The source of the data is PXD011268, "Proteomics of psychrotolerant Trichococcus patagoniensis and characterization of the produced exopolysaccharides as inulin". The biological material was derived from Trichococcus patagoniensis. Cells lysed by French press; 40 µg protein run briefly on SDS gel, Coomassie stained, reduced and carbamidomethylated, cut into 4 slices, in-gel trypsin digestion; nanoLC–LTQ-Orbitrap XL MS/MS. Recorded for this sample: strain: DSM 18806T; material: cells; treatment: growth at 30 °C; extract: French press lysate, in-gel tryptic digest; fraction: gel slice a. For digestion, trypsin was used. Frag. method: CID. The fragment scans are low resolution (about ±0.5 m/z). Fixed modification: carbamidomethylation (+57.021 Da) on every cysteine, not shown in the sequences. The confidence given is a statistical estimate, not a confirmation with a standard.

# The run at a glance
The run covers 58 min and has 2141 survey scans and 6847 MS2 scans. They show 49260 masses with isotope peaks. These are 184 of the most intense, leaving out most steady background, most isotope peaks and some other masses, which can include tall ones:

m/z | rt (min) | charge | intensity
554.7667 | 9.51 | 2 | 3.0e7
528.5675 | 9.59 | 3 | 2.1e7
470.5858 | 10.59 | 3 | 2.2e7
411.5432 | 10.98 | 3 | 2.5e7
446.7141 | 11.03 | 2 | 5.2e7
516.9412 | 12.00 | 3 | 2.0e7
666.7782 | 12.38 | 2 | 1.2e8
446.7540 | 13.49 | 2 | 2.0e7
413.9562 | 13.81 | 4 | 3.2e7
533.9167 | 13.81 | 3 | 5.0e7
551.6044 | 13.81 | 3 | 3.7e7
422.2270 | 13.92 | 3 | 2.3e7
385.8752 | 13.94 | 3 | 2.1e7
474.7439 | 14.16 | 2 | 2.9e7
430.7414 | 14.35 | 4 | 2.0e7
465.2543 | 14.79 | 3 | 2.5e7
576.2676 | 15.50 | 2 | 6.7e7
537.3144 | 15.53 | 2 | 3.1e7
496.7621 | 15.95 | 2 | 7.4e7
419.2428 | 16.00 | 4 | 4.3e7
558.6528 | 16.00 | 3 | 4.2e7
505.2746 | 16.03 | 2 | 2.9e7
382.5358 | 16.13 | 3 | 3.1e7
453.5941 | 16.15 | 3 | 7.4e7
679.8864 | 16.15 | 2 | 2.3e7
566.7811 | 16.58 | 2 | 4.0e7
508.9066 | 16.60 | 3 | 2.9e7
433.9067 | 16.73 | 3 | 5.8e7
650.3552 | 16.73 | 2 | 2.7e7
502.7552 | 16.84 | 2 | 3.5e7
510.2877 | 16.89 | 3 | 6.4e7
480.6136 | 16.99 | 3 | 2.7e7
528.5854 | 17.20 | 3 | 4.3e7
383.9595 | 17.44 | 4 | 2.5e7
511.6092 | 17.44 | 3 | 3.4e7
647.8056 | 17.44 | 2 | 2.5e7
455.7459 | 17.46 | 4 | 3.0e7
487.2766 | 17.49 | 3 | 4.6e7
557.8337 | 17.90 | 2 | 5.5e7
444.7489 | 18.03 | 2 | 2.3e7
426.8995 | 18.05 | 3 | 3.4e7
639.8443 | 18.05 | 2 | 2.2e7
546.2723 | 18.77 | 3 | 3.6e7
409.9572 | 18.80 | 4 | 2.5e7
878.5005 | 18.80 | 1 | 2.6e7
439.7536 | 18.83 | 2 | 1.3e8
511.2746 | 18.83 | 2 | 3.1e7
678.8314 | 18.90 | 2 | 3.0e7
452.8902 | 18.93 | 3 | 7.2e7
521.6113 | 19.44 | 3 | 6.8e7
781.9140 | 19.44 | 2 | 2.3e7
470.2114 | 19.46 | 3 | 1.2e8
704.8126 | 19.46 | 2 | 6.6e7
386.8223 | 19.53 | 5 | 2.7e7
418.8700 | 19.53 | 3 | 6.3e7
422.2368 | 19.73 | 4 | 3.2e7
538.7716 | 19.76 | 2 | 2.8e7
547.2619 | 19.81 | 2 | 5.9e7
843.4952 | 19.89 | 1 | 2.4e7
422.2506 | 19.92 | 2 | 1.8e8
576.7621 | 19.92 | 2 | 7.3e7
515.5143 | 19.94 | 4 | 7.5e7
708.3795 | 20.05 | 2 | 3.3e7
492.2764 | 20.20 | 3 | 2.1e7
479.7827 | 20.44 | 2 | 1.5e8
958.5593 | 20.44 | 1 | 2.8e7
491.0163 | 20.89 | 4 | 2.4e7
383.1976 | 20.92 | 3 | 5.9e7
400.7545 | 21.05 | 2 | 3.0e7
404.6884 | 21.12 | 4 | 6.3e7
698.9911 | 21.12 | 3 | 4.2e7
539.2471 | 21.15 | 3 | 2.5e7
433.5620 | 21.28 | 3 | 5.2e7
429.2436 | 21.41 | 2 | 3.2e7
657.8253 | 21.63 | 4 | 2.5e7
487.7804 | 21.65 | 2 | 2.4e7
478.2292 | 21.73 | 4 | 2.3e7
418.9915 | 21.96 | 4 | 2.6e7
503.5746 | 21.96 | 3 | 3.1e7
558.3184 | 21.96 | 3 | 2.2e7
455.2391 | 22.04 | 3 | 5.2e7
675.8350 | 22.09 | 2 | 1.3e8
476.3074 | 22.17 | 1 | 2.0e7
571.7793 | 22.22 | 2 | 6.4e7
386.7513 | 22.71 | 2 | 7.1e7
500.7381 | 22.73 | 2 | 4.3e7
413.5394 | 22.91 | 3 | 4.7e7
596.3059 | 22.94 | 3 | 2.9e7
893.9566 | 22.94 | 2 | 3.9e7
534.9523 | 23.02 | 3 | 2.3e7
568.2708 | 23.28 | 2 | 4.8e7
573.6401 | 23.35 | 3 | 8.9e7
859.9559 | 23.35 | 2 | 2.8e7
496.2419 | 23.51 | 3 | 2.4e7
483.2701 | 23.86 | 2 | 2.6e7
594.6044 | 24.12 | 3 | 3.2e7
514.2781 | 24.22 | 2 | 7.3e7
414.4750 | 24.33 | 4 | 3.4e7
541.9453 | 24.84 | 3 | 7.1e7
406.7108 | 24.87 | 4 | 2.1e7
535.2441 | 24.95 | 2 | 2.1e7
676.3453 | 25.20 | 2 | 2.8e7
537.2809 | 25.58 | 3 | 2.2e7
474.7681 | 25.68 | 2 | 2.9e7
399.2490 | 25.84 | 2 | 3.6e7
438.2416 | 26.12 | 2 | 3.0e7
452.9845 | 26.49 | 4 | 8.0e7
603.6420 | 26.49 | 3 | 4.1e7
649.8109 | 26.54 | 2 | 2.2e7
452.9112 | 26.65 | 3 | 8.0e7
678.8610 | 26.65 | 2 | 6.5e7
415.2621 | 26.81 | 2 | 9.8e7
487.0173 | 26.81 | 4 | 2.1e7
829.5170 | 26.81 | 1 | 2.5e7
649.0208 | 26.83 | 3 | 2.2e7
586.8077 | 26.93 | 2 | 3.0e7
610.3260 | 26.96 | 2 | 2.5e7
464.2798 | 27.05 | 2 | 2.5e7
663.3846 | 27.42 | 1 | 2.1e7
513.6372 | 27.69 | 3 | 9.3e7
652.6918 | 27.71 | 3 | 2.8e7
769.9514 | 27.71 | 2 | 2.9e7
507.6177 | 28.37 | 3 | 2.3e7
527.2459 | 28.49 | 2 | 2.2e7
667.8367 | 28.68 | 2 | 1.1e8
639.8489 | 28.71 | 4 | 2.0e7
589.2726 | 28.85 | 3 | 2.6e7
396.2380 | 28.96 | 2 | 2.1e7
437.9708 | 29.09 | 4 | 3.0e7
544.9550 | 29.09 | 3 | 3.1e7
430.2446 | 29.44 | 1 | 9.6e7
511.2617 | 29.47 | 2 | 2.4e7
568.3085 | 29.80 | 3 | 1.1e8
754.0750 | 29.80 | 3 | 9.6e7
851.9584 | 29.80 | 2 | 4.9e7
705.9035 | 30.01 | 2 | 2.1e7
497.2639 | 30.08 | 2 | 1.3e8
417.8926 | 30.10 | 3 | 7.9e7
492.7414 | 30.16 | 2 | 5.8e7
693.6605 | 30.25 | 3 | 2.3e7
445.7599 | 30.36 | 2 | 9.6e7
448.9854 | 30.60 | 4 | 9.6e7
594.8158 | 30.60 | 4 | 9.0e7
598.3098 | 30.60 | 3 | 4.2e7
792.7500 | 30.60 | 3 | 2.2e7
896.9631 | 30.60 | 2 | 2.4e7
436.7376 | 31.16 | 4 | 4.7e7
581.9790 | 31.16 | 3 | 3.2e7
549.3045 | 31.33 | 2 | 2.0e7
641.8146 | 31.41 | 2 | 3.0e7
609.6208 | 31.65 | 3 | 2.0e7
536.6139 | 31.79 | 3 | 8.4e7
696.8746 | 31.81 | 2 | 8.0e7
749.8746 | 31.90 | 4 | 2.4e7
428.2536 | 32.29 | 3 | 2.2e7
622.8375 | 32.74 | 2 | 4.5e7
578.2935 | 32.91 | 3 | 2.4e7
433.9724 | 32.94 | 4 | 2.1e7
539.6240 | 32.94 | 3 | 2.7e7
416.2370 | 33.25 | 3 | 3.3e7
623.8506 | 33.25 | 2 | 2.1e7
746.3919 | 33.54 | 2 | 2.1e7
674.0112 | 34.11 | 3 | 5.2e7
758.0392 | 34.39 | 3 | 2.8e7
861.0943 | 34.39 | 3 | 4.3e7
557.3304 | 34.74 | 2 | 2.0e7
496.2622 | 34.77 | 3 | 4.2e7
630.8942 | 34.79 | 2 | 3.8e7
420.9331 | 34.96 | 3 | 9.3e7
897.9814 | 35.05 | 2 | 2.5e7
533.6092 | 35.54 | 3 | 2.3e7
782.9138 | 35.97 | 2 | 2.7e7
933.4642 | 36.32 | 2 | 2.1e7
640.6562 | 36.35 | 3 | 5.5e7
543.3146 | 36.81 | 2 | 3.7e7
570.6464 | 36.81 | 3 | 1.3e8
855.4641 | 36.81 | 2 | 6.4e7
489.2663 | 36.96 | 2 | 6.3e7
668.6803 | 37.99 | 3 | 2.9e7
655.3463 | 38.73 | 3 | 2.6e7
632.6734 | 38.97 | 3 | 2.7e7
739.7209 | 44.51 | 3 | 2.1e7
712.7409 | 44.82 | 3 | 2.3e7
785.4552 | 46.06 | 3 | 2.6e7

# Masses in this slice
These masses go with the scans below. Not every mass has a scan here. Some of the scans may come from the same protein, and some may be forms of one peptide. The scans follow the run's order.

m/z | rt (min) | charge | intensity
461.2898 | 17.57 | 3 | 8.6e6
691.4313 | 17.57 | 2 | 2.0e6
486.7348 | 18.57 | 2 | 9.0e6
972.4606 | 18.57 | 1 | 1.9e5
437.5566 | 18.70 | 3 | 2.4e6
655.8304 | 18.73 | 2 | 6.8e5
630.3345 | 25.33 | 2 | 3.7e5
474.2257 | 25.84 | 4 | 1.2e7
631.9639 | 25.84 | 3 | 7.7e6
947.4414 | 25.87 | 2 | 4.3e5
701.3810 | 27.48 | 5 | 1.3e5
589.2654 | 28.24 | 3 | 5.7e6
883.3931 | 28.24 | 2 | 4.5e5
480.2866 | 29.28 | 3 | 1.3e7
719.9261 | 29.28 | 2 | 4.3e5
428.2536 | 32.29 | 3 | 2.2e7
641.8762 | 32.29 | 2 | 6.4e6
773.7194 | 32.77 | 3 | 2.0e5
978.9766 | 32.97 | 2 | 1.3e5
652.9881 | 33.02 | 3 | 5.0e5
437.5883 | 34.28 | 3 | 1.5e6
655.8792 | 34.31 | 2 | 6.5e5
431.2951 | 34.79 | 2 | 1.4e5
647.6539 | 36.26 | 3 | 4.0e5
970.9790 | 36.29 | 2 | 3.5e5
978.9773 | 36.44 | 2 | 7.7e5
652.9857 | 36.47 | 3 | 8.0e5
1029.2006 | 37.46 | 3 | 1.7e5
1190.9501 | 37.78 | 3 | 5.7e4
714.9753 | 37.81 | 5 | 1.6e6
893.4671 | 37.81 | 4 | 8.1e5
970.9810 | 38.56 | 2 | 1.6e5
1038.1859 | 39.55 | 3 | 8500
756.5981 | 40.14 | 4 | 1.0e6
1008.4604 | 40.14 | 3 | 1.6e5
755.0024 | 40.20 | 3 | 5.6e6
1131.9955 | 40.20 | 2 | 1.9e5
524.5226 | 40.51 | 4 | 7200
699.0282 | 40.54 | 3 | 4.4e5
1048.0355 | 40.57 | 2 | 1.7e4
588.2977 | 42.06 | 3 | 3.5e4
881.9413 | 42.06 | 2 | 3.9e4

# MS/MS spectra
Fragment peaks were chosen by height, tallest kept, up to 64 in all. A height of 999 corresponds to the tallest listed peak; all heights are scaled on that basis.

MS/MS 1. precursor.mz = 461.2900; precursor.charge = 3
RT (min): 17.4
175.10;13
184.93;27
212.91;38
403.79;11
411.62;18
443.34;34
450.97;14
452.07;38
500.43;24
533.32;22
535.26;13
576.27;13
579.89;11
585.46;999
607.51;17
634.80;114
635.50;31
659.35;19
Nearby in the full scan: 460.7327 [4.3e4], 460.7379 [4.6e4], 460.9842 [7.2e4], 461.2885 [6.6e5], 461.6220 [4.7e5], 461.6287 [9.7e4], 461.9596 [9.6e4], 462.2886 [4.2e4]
Peak labels:
500.43: y8++
585.46: y10++ +GL
634.80: y11++ +V
Match: IVGLQTEKPLKR (confidence 90%)
Source protein: Formate acetyltransferase (C8U37_10680, A0A2T5IM95)

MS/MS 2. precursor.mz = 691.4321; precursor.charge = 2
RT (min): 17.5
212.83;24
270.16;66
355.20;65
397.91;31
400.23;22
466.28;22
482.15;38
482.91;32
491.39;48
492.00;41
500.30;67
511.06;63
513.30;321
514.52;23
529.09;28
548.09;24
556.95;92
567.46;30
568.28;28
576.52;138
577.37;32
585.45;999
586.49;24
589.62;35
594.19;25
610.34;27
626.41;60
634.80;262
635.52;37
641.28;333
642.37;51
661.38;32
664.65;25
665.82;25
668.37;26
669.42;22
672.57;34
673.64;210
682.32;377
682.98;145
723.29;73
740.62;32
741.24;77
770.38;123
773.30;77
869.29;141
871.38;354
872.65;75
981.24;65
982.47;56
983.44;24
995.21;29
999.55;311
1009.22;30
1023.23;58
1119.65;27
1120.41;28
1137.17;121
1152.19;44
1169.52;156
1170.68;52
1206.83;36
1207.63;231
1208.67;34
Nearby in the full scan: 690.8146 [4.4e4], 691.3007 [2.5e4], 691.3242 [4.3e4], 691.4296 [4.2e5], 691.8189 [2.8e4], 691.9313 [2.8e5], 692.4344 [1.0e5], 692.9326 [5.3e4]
Same neutral mass as scan 1, at another charge and at about the same time. Recurring here: scan 1's y8++, y10++ and y11++.
Peak labels:
513.30: y4
641.28: y5 +K
770.38: y6 +E
871.38: y7 +T
999.55: y8 +Q
500.30: y8++
556.95: y9++ +L
1169.52: y10 +G
585.45: y10++
634.80: y11++ +V
270.16: b3 +IVG
511.06: b5 +LQ
741.24: b7 +TE
869.29: b8 +K
1207.63: b11 +PLK
594.19: b6-H2O
723.29: b7-H2O
355.20: a4
682.32: parent-H2O++
642.37: y5 13C
1170.68: y10 13C
1208.67: b11 13C
Match: IVGLQTEKPLKR (confidence 99%)
Source protein: Formate acetyltransferase (C8U37_10680, A0A2T5IM95)

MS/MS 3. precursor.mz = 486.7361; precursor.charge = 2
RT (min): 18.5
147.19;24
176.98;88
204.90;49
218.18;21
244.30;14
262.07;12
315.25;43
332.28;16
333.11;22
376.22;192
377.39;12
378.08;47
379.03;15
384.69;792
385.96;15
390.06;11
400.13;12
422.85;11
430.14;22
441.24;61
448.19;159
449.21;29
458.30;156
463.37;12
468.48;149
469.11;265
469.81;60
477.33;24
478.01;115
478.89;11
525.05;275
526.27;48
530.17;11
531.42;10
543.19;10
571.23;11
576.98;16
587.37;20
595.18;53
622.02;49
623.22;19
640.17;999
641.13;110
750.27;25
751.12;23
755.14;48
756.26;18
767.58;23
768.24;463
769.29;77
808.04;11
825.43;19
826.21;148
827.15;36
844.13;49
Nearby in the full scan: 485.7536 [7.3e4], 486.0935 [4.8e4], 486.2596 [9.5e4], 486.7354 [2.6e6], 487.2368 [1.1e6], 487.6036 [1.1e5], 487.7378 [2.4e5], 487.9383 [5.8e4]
Peak labels:
218.18: y2 +AK
378.08: y3 +C
525.05: y4 +F
640.17: y5 +D
768.24: y6 +K
384.69: y6++
458.30: y7++ +F
204.90: b2 +GF
333.11: b3 +K
448.19: b4 +D
595.18: b5 +F
755.14: b6 +C
826.21: b7 +A
750.27: y6-H2O
430.14: b4-H2O
176.98: a2
379.03: y3 13C
449.21: b4 13C
641.13: y5 13C
756.26: b6 13C
769.29: y6 13C
827.15: b7 13C
Match: GFKDFCAK (confidence 99%)
Source protein: Formate acetyltransferase (C8U37_10680, A0A2T5IM95)

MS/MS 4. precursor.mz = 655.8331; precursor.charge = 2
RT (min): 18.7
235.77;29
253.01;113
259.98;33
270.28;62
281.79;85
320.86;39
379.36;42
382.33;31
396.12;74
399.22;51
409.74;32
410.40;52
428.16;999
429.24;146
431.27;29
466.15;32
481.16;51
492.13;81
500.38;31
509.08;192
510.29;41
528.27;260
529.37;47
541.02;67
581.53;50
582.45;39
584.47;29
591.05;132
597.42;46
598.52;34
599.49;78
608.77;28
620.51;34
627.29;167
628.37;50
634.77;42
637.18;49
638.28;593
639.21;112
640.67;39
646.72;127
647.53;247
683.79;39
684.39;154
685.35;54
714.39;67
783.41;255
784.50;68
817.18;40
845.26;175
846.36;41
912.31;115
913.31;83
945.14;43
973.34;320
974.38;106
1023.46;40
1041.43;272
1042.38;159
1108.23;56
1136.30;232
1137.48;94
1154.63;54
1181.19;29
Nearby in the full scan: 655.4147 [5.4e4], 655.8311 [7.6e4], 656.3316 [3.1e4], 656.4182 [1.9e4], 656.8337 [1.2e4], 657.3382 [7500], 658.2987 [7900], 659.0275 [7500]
Peak labels:
466.15: y3 +QYR
597.42: y4 +M
684.39: y5 +S
783.41: y6 +V
912.31: y7 +E
1041.43: y8 +E
270.28: b2 +LR
399.22: b3 +E
528.27: b4 +E
627.29: b5 +V
714.39: b6 +S
845.26: b7 +M
973.34: b8 +Q
1136.30: b9 +Y
1023.46: y8-H2O
253.01: b2-NH3
382.33: b3-NH3
646.72: parent-H2O++
529.37: b4 13C
628.37: b5 13C
685.35: y5 13C
784.50: y6 13C
846.36: b7 13C
913.31: y7 13C
974.38: b8 13C
1042.38: y8 13C
1137.48: b9 13C
Match: LREEVSMQYR (confidence 99%)
Source protein: Formate acetyltransferase (C8U37_10680, A0A2T5IM95)

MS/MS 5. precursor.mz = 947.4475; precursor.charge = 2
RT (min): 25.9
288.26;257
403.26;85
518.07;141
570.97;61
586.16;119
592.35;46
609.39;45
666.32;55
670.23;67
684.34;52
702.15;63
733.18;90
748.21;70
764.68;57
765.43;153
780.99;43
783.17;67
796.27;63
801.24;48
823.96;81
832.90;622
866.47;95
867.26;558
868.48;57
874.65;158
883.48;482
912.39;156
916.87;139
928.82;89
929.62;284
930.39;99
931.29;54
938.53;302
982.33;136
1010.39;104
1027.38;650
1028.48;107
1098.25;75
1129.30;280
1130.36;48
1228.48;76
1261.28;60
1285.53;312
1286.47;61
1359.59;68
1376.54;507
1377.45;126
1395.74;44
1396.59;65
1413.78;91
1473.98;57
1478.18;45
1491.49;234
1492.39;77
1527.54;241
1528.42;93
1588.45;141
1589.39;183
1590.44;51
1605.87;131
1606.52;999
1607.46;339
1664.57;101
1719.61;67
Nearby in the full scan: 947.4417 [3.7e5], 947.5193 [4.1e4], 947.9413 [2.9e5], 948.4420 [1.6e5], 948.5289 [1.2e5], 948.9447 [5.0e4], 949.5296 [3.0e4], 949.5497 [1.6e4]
Peak labels:
288.26: y2 +IR
403.26: y3 +D
518.07: y4 +D
796.27: y6 +YD
867.26: y7 +A
982.33: y8 +D
1129.30: y9 +F
1228.48: y10 +V
1285.53: y11 +G
1527.54: y13 +NQ
1664.57: y14 +H
832.90: y14++
883.48: y15++ +T
609.39: b5
666.32: b6 +G
765.43: b7 +V
912.39: b8 +F
1027.38: b9 +D
1376.54: b12 +AYD
1491.49: b13 +D
1606.52: b14 +D
1719.61: b15 +I
1396.59: y12-NH3
823.96: y14-H2O++
592.35: b5-NH3
748.21: b7-NH3
1010.39: b9-NH3
1359.59: b12-NH3
938.53: parent-H2O++
1028.48: b9 13C
1130.36: y9 13C
1286.47: y11 13C
1377.45: b12 13C
1492.39: b13 13C
1528.42: y13 13C
1607.46: b14 13C
Match: KTHNQGVFDAYDDDIR (confidence 99%)
Source protein: Formate acetyltransferase (C8U37_10680, A0A2T5IM95)

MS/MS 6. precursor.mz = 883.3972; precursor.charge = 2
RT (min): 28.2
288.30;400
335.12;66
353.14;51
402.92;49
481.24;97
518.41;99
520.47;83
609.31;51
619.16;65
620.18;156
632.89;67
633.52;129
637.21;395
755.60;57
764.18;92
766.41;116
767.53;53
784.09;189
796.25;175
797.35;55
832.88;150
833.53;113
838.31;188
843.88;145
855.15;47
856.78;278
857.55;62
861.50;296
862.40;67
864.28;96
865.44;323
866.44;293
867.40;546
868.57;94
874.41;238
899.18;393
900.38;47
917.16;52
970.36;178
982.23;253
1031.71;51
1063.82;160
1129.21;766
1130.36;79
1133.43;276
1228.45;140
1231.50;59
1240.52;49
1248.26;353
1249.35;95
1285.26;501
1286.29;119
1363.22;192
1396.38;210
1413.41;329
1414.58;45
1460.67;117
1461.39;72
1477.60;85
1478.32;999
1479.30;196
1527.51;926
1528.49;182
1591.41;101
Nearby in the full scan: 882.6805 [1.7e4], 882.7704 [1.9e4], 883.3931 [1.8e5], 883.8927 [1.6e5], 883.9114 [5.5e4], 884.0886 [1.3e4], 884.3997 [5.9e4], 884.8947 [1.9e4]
Compared with scan 5, the neutral mass is about 128.10 Da lighter. Recurring here: that scan's y6, y7, y8, y9, y10, y11, y13 and y14++. Moved by the same mass: that scan's b5 to 481.24 (b4 here), b7 to 637.21 (b6 here), b8 to 784.09 (b7 here), b9 to 899.18 (b8 here), b12 to 1248.26 (b11 here).
Peak labels:
288.30: y2 +IR
402.92: y3 +D
632.89: y5 +DD
796.25: y6 +Y
867.40: y7 +A
982.23: y8 +D
1129.21: y9 +F
1228.45: y10 +V
1285.26: y11 +G
1413.41: y12 +Q
1527.51: y13 +N
764.18: y13++
832.88: y14++ +H
353.14: b3 +THN
481.24: b4 +Q
637.21: b6 +GV
784.09: b7 +F
899.18: b8 +D
970.36: b9 +A
1133.43: b10 +Y
1248.26: b11 +D
1363.22: b12 +D
1478.32: b13 +D
1591.41: b14 +I
1396.38: y12-NH3
335.12: b3-H2O
619.16: b6-H2O
620.18: b6-NH3
1231.50: b11-NH3
1461.39: b13-NH3
609.31: a6
874.41: parent-H2O++
797.35: y6 13C
868.57: y7 13C
1130.36: y9 13C
1249.35: b11 13C
1286.29: y11 13C
1414.58: y12 13C
1479.30: b13 13C
1528.49: y13 13C
Match: THNQGVFDAYDDDIR (confidence 99%)
Source protein: Formate acetyltransferase (C8U37_10680, A0A2T5IM95)

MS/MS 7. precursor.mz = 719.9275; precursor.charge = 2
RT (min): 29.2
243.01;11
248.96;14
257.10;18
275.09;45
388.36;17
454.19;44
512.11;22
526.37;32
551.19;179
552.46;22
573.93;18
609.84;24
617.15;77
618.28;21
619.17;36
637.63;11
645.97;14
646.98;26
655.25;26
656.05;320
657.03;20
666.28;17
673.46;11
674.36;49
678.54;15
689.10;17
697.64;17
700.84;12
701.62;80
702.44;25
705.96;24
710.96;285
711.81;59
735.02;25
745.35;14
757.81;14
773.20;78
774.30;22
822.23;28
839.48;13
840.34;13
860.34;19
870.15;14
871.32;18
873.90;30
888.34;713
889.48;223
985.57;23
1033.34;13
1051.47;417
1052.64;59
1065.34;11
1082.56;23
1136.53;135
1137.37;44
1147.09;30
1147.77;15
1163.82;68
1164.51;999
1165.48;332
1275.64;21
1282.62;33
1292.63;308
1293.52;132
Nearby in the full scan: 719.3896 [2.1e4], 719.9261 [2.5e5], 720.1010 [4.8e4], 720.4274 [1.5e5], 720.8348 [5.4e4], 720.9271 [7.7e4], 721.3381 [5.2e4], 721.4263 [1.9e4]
Peak labels:
275.09: y2 +KK
551.19: y4 +YL
666.28: y5 +D
822.23: y7 +GV
1282.62: y11
454.19: b4
617.15: b5 +Y
674.36: b6 +G
888.34: b8 +VD
1051.47: b9 +Y
1164.51: b10 +L
1292.63: b11 +K
1275.64: b11-NH3
1136.53: a10
710.96: parent-H2O++
618.28: b5 13C
889.48: b8 13C
1052.64: b9 13C
1165.48: b10 13C
1293.52: b11 13C
Match: RIALYGVDYLKK (confidence 99%)
Source protein: Formate acetyltransferase (C8U37_10680, A0A2T5IM95)

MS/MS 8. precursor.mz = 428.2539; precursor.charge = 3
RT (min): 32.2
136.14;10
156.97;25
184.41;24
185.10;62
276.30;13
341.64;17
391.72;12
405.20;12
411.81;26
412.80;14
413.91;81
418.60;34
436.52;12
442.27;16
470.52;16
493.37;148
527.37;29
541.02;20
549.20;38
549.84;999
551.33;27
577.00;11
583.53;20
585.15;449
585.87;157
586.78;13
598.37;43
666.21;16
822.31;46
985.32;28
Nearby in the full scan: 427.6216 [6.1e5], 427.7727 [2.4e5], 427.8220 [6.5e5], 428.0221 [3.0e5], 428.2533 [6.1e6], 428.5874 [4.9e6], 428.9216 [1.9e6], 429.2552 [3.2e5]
Compared with scan 7, the neutral mass is about 156.10 Da lighter. The peaks in common include that scan's y4, y5 and y7.
Peak labels:
551.33: y4
666.21: y5 +D
822.31: y7 +GV
411.81: y7++
985.32: y8 +Y
493.37: y8++
549.84: y9++ +L
585.15: y10++ +A
185.10: b2 +IA
156.97: a2
Match: IALYGVDYLKK (confidence 99%)
Source protein: Formate acetyltransferase (C8U37_10680, A0A2T5IM95)

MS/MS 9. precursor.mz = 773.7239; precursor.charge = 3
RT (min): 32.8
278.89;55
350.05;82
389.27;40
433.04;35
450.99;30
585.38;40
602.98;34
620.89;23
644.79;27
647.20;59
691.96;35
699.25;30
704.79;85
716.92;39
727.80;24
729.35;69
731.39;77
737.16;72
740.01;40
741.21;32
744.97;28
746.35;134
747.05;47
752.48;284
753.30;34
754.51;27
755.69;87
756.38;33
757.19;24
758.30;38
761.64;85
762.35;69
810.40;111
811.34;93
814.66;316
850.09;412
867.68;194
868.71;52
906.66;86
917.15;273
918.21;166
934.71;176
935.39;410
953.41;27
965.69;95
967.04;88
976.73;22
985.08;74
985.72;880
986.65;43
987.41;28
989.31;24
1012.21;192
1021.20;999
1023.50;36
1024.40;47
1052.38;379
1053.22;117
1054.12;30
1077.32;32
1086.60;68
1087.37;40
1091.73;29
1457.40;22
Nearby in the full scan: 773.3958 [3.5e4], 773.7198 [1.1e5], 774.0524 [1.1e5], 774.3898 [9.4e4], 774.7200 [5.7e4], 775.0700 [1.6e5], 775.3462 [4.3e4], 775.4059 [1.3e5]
Peak labels:
729.35: y14++
814.66: y16++ +GI
850.09: y17++ +A
906.66: y18++ +I
935.39: y19++ +G
985.72: y20++ +T
1021.20: y21++ +A
1086.60: y22++ +M
278.89: b2 +M(+15.99)M
350.05: b3 +A
450.99: b4 +T
602.98: b13++
1012.21: y21-H2O++
731.39: b8-H2O
Match: M(+15.99)MATGIAGIGLATDSM(+15.99)SAVKYAK (confidence 70%) / MM(+15.99)ATGIAGIGLATDSM(+15.99)SAVKYAK (confidence 20%)
Source protein: Formate acetyltransferase (C8U37_10680, A0A2T5IM95)

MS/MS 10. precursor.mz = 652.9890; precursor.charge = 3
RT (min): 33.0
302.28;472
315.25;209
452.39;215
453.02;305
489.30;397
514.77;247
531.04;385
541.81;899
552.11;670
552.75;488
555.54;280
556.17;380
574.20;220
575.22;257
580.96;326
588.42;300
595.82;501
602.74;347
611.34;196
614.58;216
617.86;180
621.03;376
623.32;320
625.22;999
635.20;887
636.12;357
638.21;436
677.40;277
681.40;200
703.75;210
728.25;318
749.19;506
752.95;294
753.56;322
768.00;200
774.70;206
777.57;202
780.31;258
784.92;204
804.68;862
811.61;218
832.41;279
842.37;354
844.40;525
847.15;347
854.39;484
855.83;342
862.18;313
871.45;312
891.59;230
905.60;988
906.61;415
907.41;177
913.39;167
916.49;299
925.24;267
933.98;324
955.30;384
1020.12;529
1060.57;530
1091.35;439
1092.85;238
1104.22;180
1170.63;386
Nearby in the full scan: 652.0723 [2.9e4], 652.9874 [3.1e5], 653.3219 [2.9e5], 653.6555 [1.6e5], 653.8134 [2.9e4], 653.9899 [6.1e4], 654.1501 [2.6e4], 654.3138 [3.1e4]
Peak labels:
638.21: y6
854.39: y8 +TD
925.24: y9 +A
804.68: y17++
913.39: y19++ +M(+15.99)A
621.03: b6
749.19: b8 +AG
862.18: b9 +I
552.11: b12++ +GLA
602.74: b13++ +T
703.75: b15++ +DS
777.57: b16++ +M(+15.99)
Match: MM(+15.99)ATGIAGIGLATDSM(+15.99)SAVK (confidence 65%) / M(+15.99)MATGIAGIGLATDSM(+15.99)SAVK (confidence 20%)
Source protein: Formate acetyltransferase (C8U37_10680, A0A2T5IM95)

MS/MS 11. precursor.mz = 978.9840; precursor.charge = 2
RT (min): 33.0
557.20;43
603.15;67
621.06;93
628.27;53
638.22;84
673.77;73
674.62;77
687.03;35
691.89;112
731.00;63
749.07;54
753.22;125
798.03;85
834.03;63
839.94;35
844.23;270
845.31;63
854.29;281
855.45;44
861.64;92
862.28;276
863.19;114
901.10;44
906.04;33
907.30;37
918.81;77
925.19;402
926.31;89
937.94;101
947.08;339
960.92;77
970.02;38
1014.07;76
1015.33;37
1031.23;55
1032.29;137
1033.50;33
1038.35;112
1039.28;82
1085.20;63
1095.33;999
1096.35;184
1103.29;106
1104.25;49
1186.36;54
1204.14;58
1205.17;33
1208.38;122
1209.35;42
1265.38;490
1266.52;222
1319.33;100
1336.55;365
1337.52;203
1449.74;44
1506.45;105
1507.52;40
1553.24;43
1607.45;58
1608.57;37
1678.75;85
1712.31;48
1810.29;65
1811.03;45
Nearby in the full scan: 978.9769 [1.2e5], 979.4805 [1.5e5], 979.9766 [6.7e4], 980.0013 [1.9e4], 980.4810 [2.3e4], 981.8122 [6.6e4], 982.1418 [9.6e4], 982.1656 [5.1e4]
Peak labels:
638.22: y6
753.22: y7 +D
854.29: y8 +T
925.19: y9 +A
1038.35: y10 +L
1095.33: y11 +G
1208.38: y12 +I
1265.38: y13 +G
1336.55: y14 +A
1449.74: y15 +I
1506.45: y16 +G
1607.45: y17 +T
1678.75: y18 +A
839.94: y18++
621.06: b6
691.89: b7 +A
749.07: b8 +G
862.28: b9 +I
1032.29: b11 +GL
1103.29: b12 +A
1319.33: b14 +TD
907.30: y9-H2O
603.15: b6-H2O
731.00: b8-H2O
844.23: b9-H2O
901.10: b10-H2O
1085.20: b12-H2O
1186.36: b13-H2O
845.31: b9-H2O 13C
855.45: y8 13C
863.19: b9 13C
926.31: y9 13C
1039.28: y10 13C
1096.35: y11 13C
1104.25: b12 13C
1209.35: y12 13C
1266.52: y13 13C
1337.52: y14 13C
1507.52: y16 13C
1608.57: y17 13C
Match: MM(+15.99)ATGIAGIGLATDSM(+15.99)SAVK (confidence 65%) / M(+15.99)MATGIAGIGLATDSM(+15.99)SAVK (confidence 30%)
Source protein: Formate acetyltransferase (C8U37_10680, A0A2T5IM95)

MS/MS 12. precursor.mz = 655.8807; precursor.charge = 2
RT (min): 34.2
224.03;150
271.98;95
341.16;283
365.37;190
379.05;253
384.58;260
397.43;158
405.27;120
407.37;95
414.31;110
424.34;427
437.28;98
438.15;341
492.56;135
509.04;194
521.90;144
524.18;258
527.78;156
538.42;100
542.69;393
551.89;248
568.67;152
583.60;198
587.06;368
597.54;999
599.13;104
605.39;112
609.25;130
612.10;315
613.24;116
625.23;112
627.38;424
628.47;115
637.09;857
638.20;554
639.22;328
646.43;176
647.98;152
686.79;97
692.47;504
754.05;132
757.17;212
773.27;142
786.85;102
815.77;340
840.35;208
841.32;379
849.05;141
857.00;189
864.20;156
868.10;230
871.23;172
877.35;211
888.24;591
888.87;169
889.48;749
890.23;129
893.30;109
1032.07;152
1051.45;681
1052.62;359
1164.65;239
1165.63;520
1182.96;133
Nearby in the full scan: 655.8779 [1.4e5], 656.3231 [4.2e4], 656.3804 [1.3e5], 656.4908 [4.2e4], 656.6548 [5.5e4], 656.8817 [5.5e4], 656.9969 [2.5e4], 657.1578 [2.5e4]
Compared with scan 7, the neutral mass is about 128.09 Da lighter. Recurring here: scan 7's b8, b9 and b10. Shifted by that mass: that scan's y5 to 538.42 (y4 here).
Peak labels:
538.42: y4
637.09: y5 +V
341.16: b3 +RIA
773.27: b7
888.24: b8 +D
1051.45: b9 +Y
1164.65: b10 +L
840.35: y7-NH3
437.28: b4-NH3
599.13: b5-H2O
1052.62: b9 13C
Match: RIALYGVDYLK (confidence 99%)
Source protein: Formate acetyltransferase (C8U37_10680, A0A2T5IM95)

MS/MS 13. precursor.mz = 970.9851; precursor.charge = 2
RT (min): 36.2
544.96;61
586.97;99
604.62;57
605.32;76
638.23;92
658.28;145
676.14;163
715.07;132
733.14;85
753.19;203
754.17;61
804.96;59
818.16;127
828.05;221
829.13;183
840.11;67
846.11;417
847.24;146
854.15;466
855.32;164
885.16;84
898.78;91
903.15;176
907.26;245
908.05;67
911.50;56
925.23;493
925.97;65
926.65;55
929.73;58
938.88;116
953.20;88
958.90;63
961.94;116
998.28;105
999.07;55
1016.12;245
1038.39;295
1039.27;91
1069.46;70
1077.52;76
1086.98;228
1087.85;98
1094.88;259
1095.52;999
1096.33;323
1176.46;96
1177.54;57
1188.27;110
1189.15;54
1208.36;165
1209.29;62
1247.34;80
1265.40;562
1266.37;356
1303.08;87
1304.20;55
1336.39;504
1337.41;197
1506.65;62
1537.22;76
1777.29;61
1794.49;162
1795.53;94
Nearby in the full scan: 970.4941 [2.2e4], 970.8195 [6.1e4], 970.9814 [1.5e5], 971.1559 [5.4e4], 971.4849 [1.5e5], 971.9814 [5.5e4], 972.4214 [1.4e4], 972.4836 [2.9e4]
Peak labels:
638.23: y6
753.19: y7 +D
854.15: y8 +T
925.23: y9 +A
1038.39: y10 +L
1095.52: y11 +G
1208.36: y12 +I
604.62: y12++
1265.40: y13 +G
1336.39: y14 +A
1506.65: y16 +GI
676.14: b7
733.14: b8 +G
846.11: b9 +I
903.15: b10 +G
1016.12: b11 +L
1188.27: b13 +AT
1794.49: b19
907.26: y9-H2O
1247.34: y13-H2O
586.97: b6-H2O
715.07: b8-H2O
828.05: b9-H2O
885.16: b10-H2O
998.28: b11-H2O
1069.46: b12-H2O
818.16: a9
961.94: parent-H2O++
754.17: y7 13C
847.24: b9 13C
855.32: y8 13C
1039.27: y10 13C
1096.33: y11 13C
1189.15: b13 13C
1209.29: y12 13C
1266.37: y13 13C
1337.41: y14 13C
1795.53: b19 13C
Match: MMATGIAGIGLATDSM(+15.99)SAVK (confidence 99%)
Source protein: Formate acetyltransferase (C8U37_10680, A0A2T5IM95)

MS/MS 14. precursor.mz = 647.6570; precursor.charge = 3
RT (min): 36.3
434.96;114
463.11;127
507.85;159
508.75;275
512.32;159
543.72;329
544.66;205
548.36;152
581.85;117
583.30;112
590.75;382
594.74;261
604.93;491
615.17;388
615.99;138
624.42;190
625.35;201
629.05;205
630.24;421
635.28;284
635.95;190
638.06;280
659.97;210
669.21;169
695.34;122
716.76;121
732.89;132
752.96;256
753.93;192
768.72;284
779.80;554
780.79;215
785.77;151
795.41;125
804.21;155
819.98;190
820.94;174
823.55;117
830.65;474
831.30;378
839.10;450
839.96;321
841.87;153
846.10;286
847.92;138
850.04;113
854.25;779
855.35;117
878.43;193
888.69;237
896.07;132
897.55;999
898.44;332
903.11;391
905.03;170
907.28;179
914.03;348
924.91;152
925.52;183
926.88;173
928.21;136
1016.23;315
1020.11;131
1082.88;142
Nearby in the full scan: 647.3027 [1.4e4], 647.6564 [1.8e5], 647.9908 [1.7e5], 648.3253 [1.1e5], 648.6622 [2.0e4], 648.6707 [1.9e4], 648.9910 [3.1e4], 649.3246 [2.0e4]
The same neutral mass as scan 13, at another charge and at about the same time. Recurring here: that scan's b9, b10, b11, y6 and y8.
Peak labels:
638.06: y6
854.25: y8 +TD
463.11: y9++ +A
434.96: b4
846.10: b9
903.11: b10 +G
1016.23: b11 +L
508.75: b11++
594.74: b13++ +AT
897.55: b19++
604.93: b6 or y12++
855.35: y8 13C
Match: MMATGIAGIGLATDSM(+15.99)SAVK (confidence 99%)
Source protein: Formate acetyltransferase (C8U37_10680, A0A2T5IM95)

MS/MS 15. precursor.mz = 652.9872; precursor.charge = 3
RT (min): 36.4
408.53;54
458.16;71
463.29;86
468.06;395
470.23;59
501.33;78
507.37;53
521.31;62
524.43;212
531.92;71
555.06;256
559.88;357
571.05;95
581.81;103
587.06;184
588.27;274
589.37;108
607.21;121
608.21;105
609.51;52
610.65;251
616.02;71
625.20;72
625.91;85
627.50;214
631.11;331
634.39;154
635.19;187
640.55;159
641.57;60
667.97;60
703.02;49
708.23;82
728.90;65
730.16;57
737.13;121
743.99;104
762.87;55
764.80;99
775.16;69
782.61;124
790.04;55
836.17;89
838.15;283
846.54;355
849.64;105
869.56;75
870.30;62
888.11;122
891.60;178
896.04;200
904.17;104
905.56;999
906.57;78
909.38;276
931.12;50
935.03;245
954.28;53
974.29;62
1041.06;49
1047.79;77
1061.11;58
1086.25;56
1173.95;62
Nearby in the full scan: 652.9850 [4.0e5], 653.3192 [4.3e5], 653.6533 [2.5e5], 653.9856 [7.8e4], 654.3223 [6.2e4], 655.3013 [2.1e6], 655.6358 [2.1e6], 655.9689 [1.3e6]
Peak labels:
737.13: y7
838.15: y8 +T
909.38: y9 +A
625.20: y13++
905.56: y19++
468.06: b10++
524.43: b11++ +L
559.88: b12++ +A
610.65: b13++ +T
708.23: b7 or y15-H2O++
Match: M(+15.99)M(+15.99)ATGIAGIGLATDSMSAVK (confidence 90%)
Source protein: Formate acetyltransferase (C8U37_10680, A0A2T5IM95)

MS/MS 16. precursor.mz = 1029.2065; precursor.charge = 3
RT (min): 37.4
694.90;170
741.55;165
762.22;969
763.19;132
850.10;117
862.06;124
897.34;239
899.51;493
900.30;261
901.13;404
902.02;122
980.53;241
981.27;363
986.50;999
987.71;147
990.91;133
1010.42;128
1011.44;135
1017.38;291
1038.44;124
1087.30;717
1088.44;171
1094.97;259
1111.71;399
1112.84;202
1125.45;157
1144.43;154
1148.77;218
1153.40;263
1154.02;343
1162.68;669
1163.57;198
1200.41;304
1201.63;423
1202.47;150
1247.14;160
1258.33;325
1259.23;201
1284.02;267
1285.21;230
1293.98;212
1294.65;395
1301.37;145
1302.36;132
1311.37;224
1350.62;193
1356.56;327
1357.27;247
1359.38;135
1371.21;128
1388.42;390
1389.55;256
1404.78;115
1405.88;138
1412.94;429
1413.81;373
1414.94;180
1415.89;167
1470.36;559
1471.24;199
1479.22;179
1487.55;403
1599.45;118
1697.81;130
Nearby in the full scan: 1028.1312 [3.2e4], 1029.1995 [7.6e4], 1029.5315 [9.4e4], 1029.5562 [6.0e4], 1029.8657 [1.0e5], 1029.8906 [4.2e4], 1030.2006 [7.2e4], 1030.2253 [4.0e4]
Peak labels:
762.22: y7
899.51: y8 +H
1087.30: y10 +TS
1200.41: y11 +L
1301.37: y12 +T
1388.42: y13 +S
694.90: y13++
1487.55: y14 +V
981.27: y19++
1038.44: y20++ +D
1094.97: y21++ +L
1144.43: y22++ +V
1201.63: y24++ +GG
1258.33: y25++ +N
1294.65: y26++ +A
1350.62: y27++ +I
1479.22: y29++ +QE
897.34: b9
1010.42: b10 +L
1125.45: b11 +D
1311.37: b13 +AD
1697.81: b17
1162.68: b23++
1356.56: b27++
1412.94: b28++ +I
1470.36: b29++ +N
990.91: b20-H2O++
1153.40: b23-H2O++
986.50: y9 or y29+++
763.19: y7 13C
1088.44: y10 13C
1302.36: y12 13C
1389.55: y13 13C
Match: KQEIANGGVLDADTSVVSTLTSHPAGYINK (confidence 99%)
Source protein: Formate acetyltransferase (C8U37_10680, A0A2T5IM95)

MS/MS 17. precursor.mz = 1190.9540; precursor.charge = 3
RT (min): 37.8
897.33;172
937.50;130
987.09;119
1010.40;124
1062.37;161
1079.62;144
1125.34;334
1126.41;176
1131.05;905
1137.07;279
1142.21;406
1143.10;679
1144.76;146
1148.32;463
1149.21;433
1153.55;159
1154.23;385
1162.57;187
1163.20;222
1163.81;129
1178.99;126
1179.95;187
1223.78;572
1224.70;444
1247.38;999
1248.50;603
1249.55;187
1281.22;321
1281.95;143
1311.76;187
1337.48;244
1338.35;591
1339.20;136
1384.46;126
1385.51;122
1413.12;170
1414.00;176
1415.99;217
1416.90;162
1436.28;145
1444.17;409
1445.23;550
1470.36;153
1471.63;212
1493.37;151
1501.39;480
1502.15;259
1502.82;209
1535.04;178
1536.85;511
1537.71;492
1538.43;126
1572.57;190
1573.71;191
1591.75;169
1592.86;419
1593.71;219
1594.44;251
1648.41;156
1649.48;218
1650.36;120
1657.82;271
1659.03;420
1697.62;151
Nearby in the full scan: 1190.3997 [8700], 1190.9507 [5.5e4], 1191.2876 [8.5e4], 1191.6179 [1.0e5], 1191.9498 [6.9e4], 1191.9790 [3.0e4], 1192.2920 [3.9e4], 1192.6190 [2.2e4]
Relative to scan 16, this peptide measures about 485.24 Da heavier. The peaks in common include scan 16's b9, b10, b13, b23++ and b29++. Shifted by that mass, divided by the ion's charge: that scan's y13++ to 937.50 (y17++ here), y19++ to 1223.78 (y23++ here), y20++ to 1281.22 (y24++ here), y24++ to 1444.17 (y28++ here), y25++ to 1501.39 (y29++ here).
Peak labels:
1079.62: y9
1471.63: y13
937.50: y17++
987.09: y18++ +V
1131.05: y21++ +TSV
1223.78: y23++ +AD
1281.22: y24++ +D
1415.99: y27++ +GVL
1444.17: y28++ +G
1501.39: y29++ +N
1536.85: y30++ +A
1657.82: y32++ +EI
1148.32: y33+++ +Q
897.33: b9
1010.40: b10 +L
1311.76: b13 +DAD
1162.57: b23++
1470.36: b29++
1591.75: b31++ +KD
1648.41: b32++ +L
Match: KQEIANGGVLDADTSVVSTLTSHPAGYINKDLEK (confidence 99%)
Source protein: Formate acetyltransferase (C8U37_10680, A0A2T5IM95)

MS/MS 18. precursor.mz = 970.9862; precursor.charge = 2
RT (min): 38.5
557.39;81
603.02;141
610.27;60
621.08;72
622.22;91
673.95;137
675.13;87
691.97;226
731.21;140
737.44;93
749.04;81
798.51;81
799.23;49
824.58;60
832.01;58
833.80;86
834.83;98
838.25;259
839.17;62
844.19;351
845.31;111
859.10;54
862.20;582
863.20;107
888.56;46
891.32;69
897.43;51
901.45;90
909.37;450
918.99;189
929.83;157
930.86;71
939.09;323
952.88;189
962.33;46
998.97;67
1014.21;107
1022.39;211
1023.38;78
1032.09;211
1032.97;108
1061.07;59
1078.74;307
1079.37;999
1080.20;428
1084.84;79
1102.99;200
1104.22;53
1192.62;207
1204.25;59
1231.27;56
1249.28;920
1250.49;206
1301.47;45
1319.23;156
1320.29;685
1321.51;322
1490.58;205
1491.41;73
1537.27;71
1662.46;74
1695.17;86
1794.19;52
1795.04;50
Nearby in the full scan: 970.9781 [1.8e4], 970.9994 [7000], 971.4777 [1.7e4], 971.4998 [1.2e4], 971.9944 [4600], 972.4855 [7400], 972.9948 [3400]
Against scan 15, this peptide measures about 15.98 Da lighter. The peaks in common include that scan's y8 and y9. Moved by the same mass, divided by the ion's charge: scan 15's y19++ to 897.43.
Peak labels:
622.22: y6
838.25: y8 +TD
909.37: y9 +A
1022.39: y10 +L
1079.37: y11 +G
1192.62: y12 +I
1249.28: y13 +G
1320.29: y14 +A
1490.58: y16 +GI
832.01: y18++ +AT
897.43: y19++ +M
621.08: b6
691.97: b7 +A
749.04: b8 +G
862.20: b9 +I
918.99: b10 +G
1032.09: b11 +L
1204.25: b13 +AT
1319.23: b14 +D
1537.27: b16 +SM
603.02: b6-H2O
673.95: b7-H2O
731.21: b8-H2O
844.19: b9-H2O
1014.21: b11-H2O
1301.47: b14-H2O
839.17: y8 13C
845.31: b9-H2O 13C
863.20: b9 13C
1023.38: y10 13C
1032.97: b11 13C
1080.20: y11 13C
1491.41: y16 13C
Match: M(+15.99)MATGIAGIGLATDSMSAVK (confidence 55%) / MM(+15.99)ATGIAGIGLATDSMSAVK (confidence 45%)
Source protein: Formate acetyltransferase (C8U37_10680, A0A2T5IM95)

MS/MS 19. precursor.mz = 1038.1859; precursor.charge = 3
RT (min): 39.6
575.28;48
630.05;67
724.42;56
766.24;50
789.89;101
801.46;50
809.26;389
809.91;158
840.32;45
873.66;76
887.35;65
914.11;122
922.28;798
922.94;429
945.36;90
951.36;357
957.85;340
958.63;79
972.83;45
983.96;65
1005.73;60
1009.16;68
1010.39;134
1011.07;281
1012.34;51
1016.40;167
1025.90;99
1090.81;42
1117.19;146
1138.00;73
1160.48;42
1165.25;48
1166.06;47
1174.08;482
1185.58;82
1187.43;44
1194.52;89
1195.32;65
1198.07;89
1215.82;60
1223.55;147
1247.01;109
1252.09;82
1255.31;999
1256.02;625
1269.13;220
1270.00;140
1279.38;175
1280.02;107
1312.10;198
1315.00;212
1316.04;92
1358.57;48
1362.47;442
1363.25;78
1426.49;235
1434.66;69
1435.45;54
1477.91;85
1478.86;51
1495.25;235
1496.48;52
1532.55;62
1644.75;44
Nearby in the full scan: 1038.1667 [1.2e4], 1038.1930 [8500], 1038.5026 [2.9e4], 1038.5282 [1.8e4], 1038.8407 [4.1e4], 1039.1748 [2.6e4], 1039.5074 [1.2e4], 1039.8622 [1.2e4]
Peak labels:
914.11: y7
630.05: y10++ +TLM
809.26: y13++ +PNM(+15.99)
873.66: y14++ +E
922.28: y15++ +P
957.85: y16++ +A
1117.19: y19++ +M(+15.99)GN
1174.08: y20++ +N
1255.31: y21++ +Y
1312.10: y22++ +L
1362.47: y23++ +T
1426.49: y24++ +Q
951.36: y24+++
766.24: b6
1198.07: b10
1269.13: b11 +A
1495.25: b13 +PE
1005.73: y17-H2O++
1009.16: b8-H2O
1252.09: b11-NH3
1090.81: b19-H2O++
1270.00: b11 13C
Match: FLQTLYNM(+15.99)GNAPEPNM(+15.99)TLMWNEKLPK (confidence 50%) / FLQTLYNM(+15.99)GNAPEPNMTLM(+15.99)WNEKLPK (confidence 40%)
Source protein: Formate acetyltransferase (C8U37_10680, A0A2T5IM95)

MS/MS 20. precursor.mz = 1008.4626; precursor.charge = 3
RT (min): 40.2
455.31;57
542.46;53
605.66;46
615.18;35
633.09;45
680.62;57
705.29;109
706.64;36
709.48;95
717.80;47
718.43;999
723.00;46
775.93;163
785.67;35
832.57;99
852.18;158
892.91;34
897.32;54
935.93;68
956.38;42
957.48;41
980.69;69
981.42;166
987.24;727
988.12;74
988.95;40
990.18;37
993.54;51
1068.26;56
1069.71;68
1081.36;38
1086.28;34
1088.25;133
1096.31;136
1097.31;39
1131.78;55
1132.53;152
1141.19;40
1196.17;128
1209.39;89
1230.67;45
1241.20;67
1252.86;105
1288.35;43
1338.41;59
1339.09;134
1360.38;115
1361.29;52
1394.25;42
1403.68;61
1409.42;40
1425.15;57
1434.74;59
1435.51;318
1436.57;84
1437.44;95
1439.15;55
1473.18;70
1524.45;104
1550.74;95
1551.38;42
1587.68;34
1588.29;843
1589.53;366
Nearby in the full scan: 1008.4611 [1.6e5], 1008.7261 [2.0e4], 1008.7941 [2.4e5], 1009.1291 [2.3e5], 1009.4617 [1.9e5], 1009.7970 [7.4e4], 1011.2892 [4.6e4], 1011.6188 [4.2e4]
Peak labels:
705.29: y5
852.18: y6 +F
981.42: y7 +E
1096.31: y8 +D
1209.39: y9 +L
1435.51: y11 +PE
718.43: y11++
1550.74: y12 +D
775.93: y12++
832.57: y13++ +L
1088.25: y17++
1131.78: y18++ +S
1196.17: y19++ +K
1252.86: y20++ +L
1339.09: y22++ +TA
633.09: b6
1068.26: b10
1360.38: b12 +YE
680.62: b12++
1588.29: b14 +LD
1086.28: b19++
1425.15: b24++
615.18: b6-H2O
1097.31: y8 13C
1361.29: b12 13C
1436.57: y11 13C
Match: M(+15.99)AETALKSYGYELDPELDEFYTEHR (confidence 99%)
Source protein: Formate acetyltransferase (C8U37_10680, A0A2T5IM95)

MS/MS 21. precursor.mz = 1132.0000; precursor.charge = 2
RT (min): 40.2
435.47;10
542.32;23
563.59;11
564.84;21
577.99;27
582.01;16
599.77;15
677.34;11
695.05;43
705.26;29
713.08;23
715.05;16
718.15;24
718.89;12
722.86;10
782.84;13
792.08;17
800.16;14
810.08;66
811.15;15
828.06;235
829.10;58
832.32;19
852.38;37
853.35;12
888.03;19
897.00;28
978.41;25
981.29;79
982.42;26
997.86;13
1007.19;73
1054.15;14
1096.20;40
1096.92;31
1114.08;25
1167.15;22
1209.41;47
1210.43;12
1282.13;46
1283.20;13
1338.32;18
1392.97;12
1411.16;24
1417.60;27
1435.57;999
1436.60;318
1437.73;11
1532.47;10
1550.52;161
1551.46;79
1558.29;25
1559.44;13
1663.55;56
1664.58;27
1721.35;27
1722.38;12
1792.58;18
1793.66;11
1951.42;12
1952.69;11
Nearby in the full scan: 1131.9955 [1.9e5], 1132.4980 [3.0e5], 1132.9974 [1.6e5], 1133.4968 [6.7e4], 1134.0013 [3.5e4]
Against scan 20, this peptide measures about 760.38 Da lighter. Shared peaks include that scan's y5, y6, y7, y8, y9, y11, y11++ and y12. Shifted by that mass: that scan's b14 to 828.06 (b7 here).
Peak labels:
542.32: y4
705.26: y5 +Y
852.38: y6 +F
981.29: y7 +E
1096.20: y8 +D
1209.41: y9 +L
1435.57: y11 +PE
718.15: y11++
1550.52: y12 +D
1663.55: y13 +L
897.00: y14++ +E
978.41: y15++ +Y
713.08: b6
828.06: b7 +D
1167.15: b10 +PEL
1558.29: b13 +DEF
1721.35: b14 +Y
1417.60: y11-H2O
695.05: b6-H2O
810.08: b7-H2O
811.15: b7-H2O 13C
829.10: b7 13C
853.35: y6 13C
982.42: y7 13C
1210.43: y9 13C
1436.60: y11 13C
1551.46: y12 13C
1559.44: b13 13C
1664.58: y13 13C
1722.38: b14 13C
Match: SYGYELDPELDEFYTEHR (confidence 99%)
Source protein: Formate acetyltransferase (C8U37_10680, A0A2T5IM95)

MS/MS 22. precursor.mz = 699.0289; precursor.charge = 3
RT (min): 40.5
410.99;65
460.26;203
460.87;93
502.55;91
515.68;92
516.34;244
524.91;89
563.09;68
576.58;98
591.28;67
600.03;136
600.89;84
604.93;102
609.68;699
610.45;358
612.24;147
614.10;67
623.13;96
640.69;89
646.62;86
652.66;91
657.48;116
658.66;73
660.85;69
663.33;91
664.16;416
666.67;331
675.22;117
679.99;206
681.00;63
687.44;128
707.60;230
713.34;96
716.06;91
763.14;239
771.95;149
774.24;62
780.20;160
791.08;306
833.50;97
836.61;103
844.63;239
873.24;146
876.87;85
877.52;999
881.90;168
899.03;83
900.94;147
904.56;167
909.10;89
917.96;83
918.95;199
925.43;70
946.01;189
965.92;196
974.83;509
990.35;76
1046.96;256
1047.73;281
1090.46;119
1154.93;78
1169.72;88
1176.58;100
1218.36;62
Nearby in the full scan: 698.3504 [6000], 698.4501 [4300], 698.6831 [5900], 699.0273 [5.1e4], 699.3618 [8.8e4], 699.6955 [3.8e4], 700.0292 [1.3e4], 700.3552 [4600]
Peak labels:
664.16: y5
763.14: y6 +V
877.52: y7 +N
990.35: y8 +I
1176.58: y10 +EG
652.66: y11++ +Q
881.90: y15++
946.01: y16++ +K
679.99: y17+++ +F
604.93: b6
791.08: b7 +W
460.26: b8++ +Q
524.91: b9++ +E
1218.36: b11 +GI
609.68: b11++
666.67: b12++ +N
716.06: b13++ +V
780.20: b14++ +Q
974.83: b17++ +EFI
774.24: b7-NH3
965.92: b17-H2O++
Match: GFKGSQWQEGINVQEFIK (confidence 99%)
Source protein: Formate acetyltransferase (C8U37_10680, A0A2T5IM95)

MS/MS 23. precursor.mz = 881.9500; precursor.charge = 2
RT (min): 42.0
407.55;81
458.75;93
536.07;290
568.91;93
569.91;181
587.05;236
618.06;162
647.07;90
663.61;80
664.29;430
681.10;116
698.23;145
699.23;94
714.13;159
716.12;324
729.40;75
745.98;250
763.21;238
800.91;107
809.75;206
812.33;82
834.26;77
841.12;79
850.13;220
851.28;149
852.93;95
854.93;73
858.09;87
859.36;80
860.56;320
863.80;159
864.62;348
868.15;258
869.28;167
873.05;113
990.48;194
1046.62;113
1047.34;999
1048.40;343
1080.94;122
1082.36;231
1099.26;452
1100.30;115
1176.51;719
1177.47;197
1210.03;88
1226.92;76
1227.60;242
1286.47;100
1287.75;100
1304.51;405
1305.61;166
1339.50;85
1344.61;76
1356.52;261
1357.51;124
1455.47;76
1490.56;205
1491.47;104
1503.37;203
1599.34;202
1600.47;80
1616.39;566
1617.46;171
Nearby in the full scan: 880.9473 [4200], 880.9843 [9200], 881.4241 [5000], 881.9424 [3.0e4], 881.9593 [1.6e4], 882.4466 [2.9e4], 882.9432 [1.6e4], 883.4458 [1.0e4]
Relative to scan 22, the neutral mass is about 332.18 Da lighter. Recurring here: that scan's y5, y6, y8 and y10.
Peak labels:
536.07: y4
664.29: y5 +Q
763.21: y6 +V
990.48: y8 +IN
1047.34: y9 +G
1176.51: y10 +E
1304.51: y11 +Q
1490.56: y12 +W
745.98: y12++
809.75: y13++ +Q
587.05: b5
716.12: b6 +E
1099.26: b10
1356.52: b12 +QE
1503.37: b13 +F
1616.39: b14 +I
647.07: y5-NH3
859.36: y7-H2O
1286.47: y11-H2O
568.91: b5-H2O
569.91: b5-NH3
698.23: b6-H2O
868.15: b8-H2O
1082.36: b10-NH3
1339.50: b12-NH3
873.05: parent-H2O++
869.28: b8-H2O 13C
1048.40: y9 13C
1100.30: b10 13C
1177.47: y10 13C
1305.61: y11 13C
1357.51: b12 13C
1491.47: y12 13C
1617.46: b14 13C
Match: GSQWQEGINVQEFIK (confidence 99%)
Source protein: Formate acetyltransferase (C8U37_10680, A0A2T5IM95)

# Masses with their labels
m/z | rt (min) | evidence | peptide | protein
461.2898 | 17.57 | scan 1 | IVGLQTEKPLKR | Formate acetyltransferase (A0A2T5IM95)
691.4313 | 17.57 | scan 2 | IVGLQTEKPLKR | Formate acetyltransferase (A0A2T5IM95)
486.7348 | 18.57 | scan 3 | GFKDFCAK | Formate acetyltransferase (A0A2T5IM95)
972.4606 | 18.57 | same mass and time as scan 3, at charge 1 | GFKDFCAK | Formate acetyltransferase (A0A2T5IM95)
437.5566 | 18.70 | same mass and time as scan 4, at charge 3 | LREEVSMQYR | Formate acetyltransferase (A0A2T5IM95)
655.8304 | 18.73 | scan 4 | LREEVSMQYR | Formate acetyltransferase (A0A2T5IM95)
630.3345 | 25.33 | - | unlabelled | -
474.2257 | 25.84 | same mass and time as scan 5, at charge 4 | KTHNQGVFDAYDDDIR | Formate acetyltransferase (A0A2T5IM95)
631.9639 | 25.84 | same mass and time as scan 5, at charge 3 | KTHNQGVFDAYDDDIR | Formate acetyltransferase (A0A2T5IM95)
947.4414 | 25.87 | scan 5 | KTHNQGVFDAYDDDIR | Formate acetyltransferase (A0A2T5IM95)
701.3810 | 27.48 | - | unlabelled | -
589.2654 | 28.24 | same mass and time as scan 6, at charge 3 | THNQGVFDAYDDDIR | Formate acetyltransferase (A0A2T5IM95)
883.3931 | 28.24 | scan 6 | THNQGVFDAYDDDIR | Formate acetyltransferase (A0A2T5IM95)
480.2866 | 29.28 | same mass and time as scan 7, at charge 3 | RIALYGVDYLKK | Formate acetyltransferase (A0A2T5IM95)
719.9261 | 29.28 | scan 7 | RIALYGVDYLKK | Formate acetyltransferase (A0A2T5IM95)
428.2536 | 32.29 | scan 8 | IALYGVDYLKK | Formate acetyltransferase (A0A2T5IM95)
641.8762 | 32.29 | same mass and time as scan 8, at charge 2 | IALYGVDYLKK | Formate acetyltransferase (A0A2T5IM95)
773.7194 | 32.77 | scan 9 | M(+15.99)MATGIAGIGLATDSM(+15.99)SAVKYAK (site uncertain) | Formate acetyltransferase (A0A2T5IM95)
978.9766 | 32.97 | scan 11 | MM(+15.99)ATGIAGIGLATDSM(+15.99)SAVK (site uncertain) | Formate acetyltransferase (A0A2T5IM95)
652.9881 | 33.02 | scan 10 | MM(+15.99)ATGIAGIGLATDSM(+15.99)SAVK (site uncertain) | Formate acetyltransferase (A0A2T5IM95)
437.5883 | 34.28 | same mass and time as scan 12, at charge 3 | RIALYGVDYLK | Formate acetyltransferase (A0A2T5IM95)
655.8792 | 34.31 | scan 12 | RIALYGVDYLK | Formate acetyltransferase (A0A2T5IM95)
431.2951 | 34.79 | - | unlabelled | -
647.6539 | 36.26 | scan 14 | MMATGIAGIGLATDSM(+15.99)SAVK | Formate acetyltransferase (A0A2T5IM95)
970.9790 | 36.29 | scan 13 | MMATGIAGIGLATDSM(+15.99)SAVK | Formate acetyltransferase (A0A2T5IM95)
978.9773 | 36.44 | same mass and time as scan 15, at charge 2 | M(+15.99)M(+15.99)ATGIAGIGLATDSMSAVK | Formate acetyltransferase (A0A2T5IM95)
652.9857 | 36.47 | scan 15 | M(+15.99)M(+15.99)ATGIAGIGLATDSMSAVK | Formate acetyltransferase (A0A2T5IM95)
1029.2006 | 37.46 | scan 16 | KQEIANGGVLDADTSVVSTLTSHPAGYINK | Formate acetyltransferase (A0A2T5IM95)
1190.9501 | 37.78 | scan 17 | KQEIANGGVLDADTSVVSTLTSHPAGYINKDLEK | Formate acetyltransferase (A0A2T5IM95)
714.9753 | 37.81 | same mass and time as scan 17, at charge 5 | KQEIANGGVLDADTSVVSTLTSHPAGYINKDLEK | Formate acetyltransferase (A0A2T5IM95)
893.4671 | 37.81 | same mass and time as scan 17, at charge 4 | KQEIANGGVLDADTSVVSTLTSHPAGYINKDLEK | Formate acetyltransferase (A0A2T5IM95)
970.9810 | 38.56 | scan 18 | M(+15.99)MATGIAGIGLATDSMSAVK (site uncertain) | Formate acetyltransferase (A0A2T5IM95)
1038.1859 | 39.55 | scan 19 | FLQTLYNM(+15.99)GNAPEPNM(+15.99)TLMWNEKLPK (site uncertain) | Formate acetyltransferase (A0A2T5IM95)
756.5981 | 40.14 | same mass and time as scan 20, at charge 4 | M(+15.99)AETALKSYGYELDPELDEFYTEHR | Formate acetyltransferase (A0A2T5IM95)
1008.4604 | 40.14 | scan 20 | M(+15.99)AETALKSYGYELDPELDEFYTEHR | Formate acetyltransferase (A0A2T5IM95)
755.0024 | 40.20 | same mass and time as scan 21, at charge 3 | SYGYELDPELDEFYTEHR | Formate acetyltransferase (A0A2T5IM95)
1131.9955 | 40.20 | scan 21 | SYGYELDPELDEFYTEHR | Formate acetyltransferase (A0A2T5IM95)
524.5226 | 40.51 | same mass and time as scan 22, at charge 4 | GFKGSQWQEGINVQEFIK | Formate acetyltransferase (A0A2T5IM95)
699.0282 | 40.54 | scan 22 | GFKGSQWQEGINVQEFIK | Formate acetyltransferase (A0A2T5IM95)
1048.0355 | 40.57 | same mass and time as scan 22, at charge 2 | GFKGSQWQEGINVQEFIK | Formate acetyltransferase (A0A2T5IM95)
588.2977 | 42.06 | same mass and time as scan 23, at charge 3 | GSQWQEGINVQEFIK | Formate acetyltransferase (A0A2T5IM95)
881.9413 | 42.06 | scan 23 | GSQWQEGINVQEFIK | Formate acetyltransferase (A0A2T5IM95)

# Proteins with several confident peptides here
- Scans 1, 2, 3, 4, 5, 6, 7, 8, 9, 10, 11, 12, 13, 14, 15, 16, 17, 18, 19, 20, 21, 22 and 23: 17 peptides of Formate acetyltransferase (C8U37_10680, A0A2T5IM95). These scans cover residues 7-24, 56-101, 111-151, 177-188, 209-218, 346-379 and 513-535 of its 756 residues.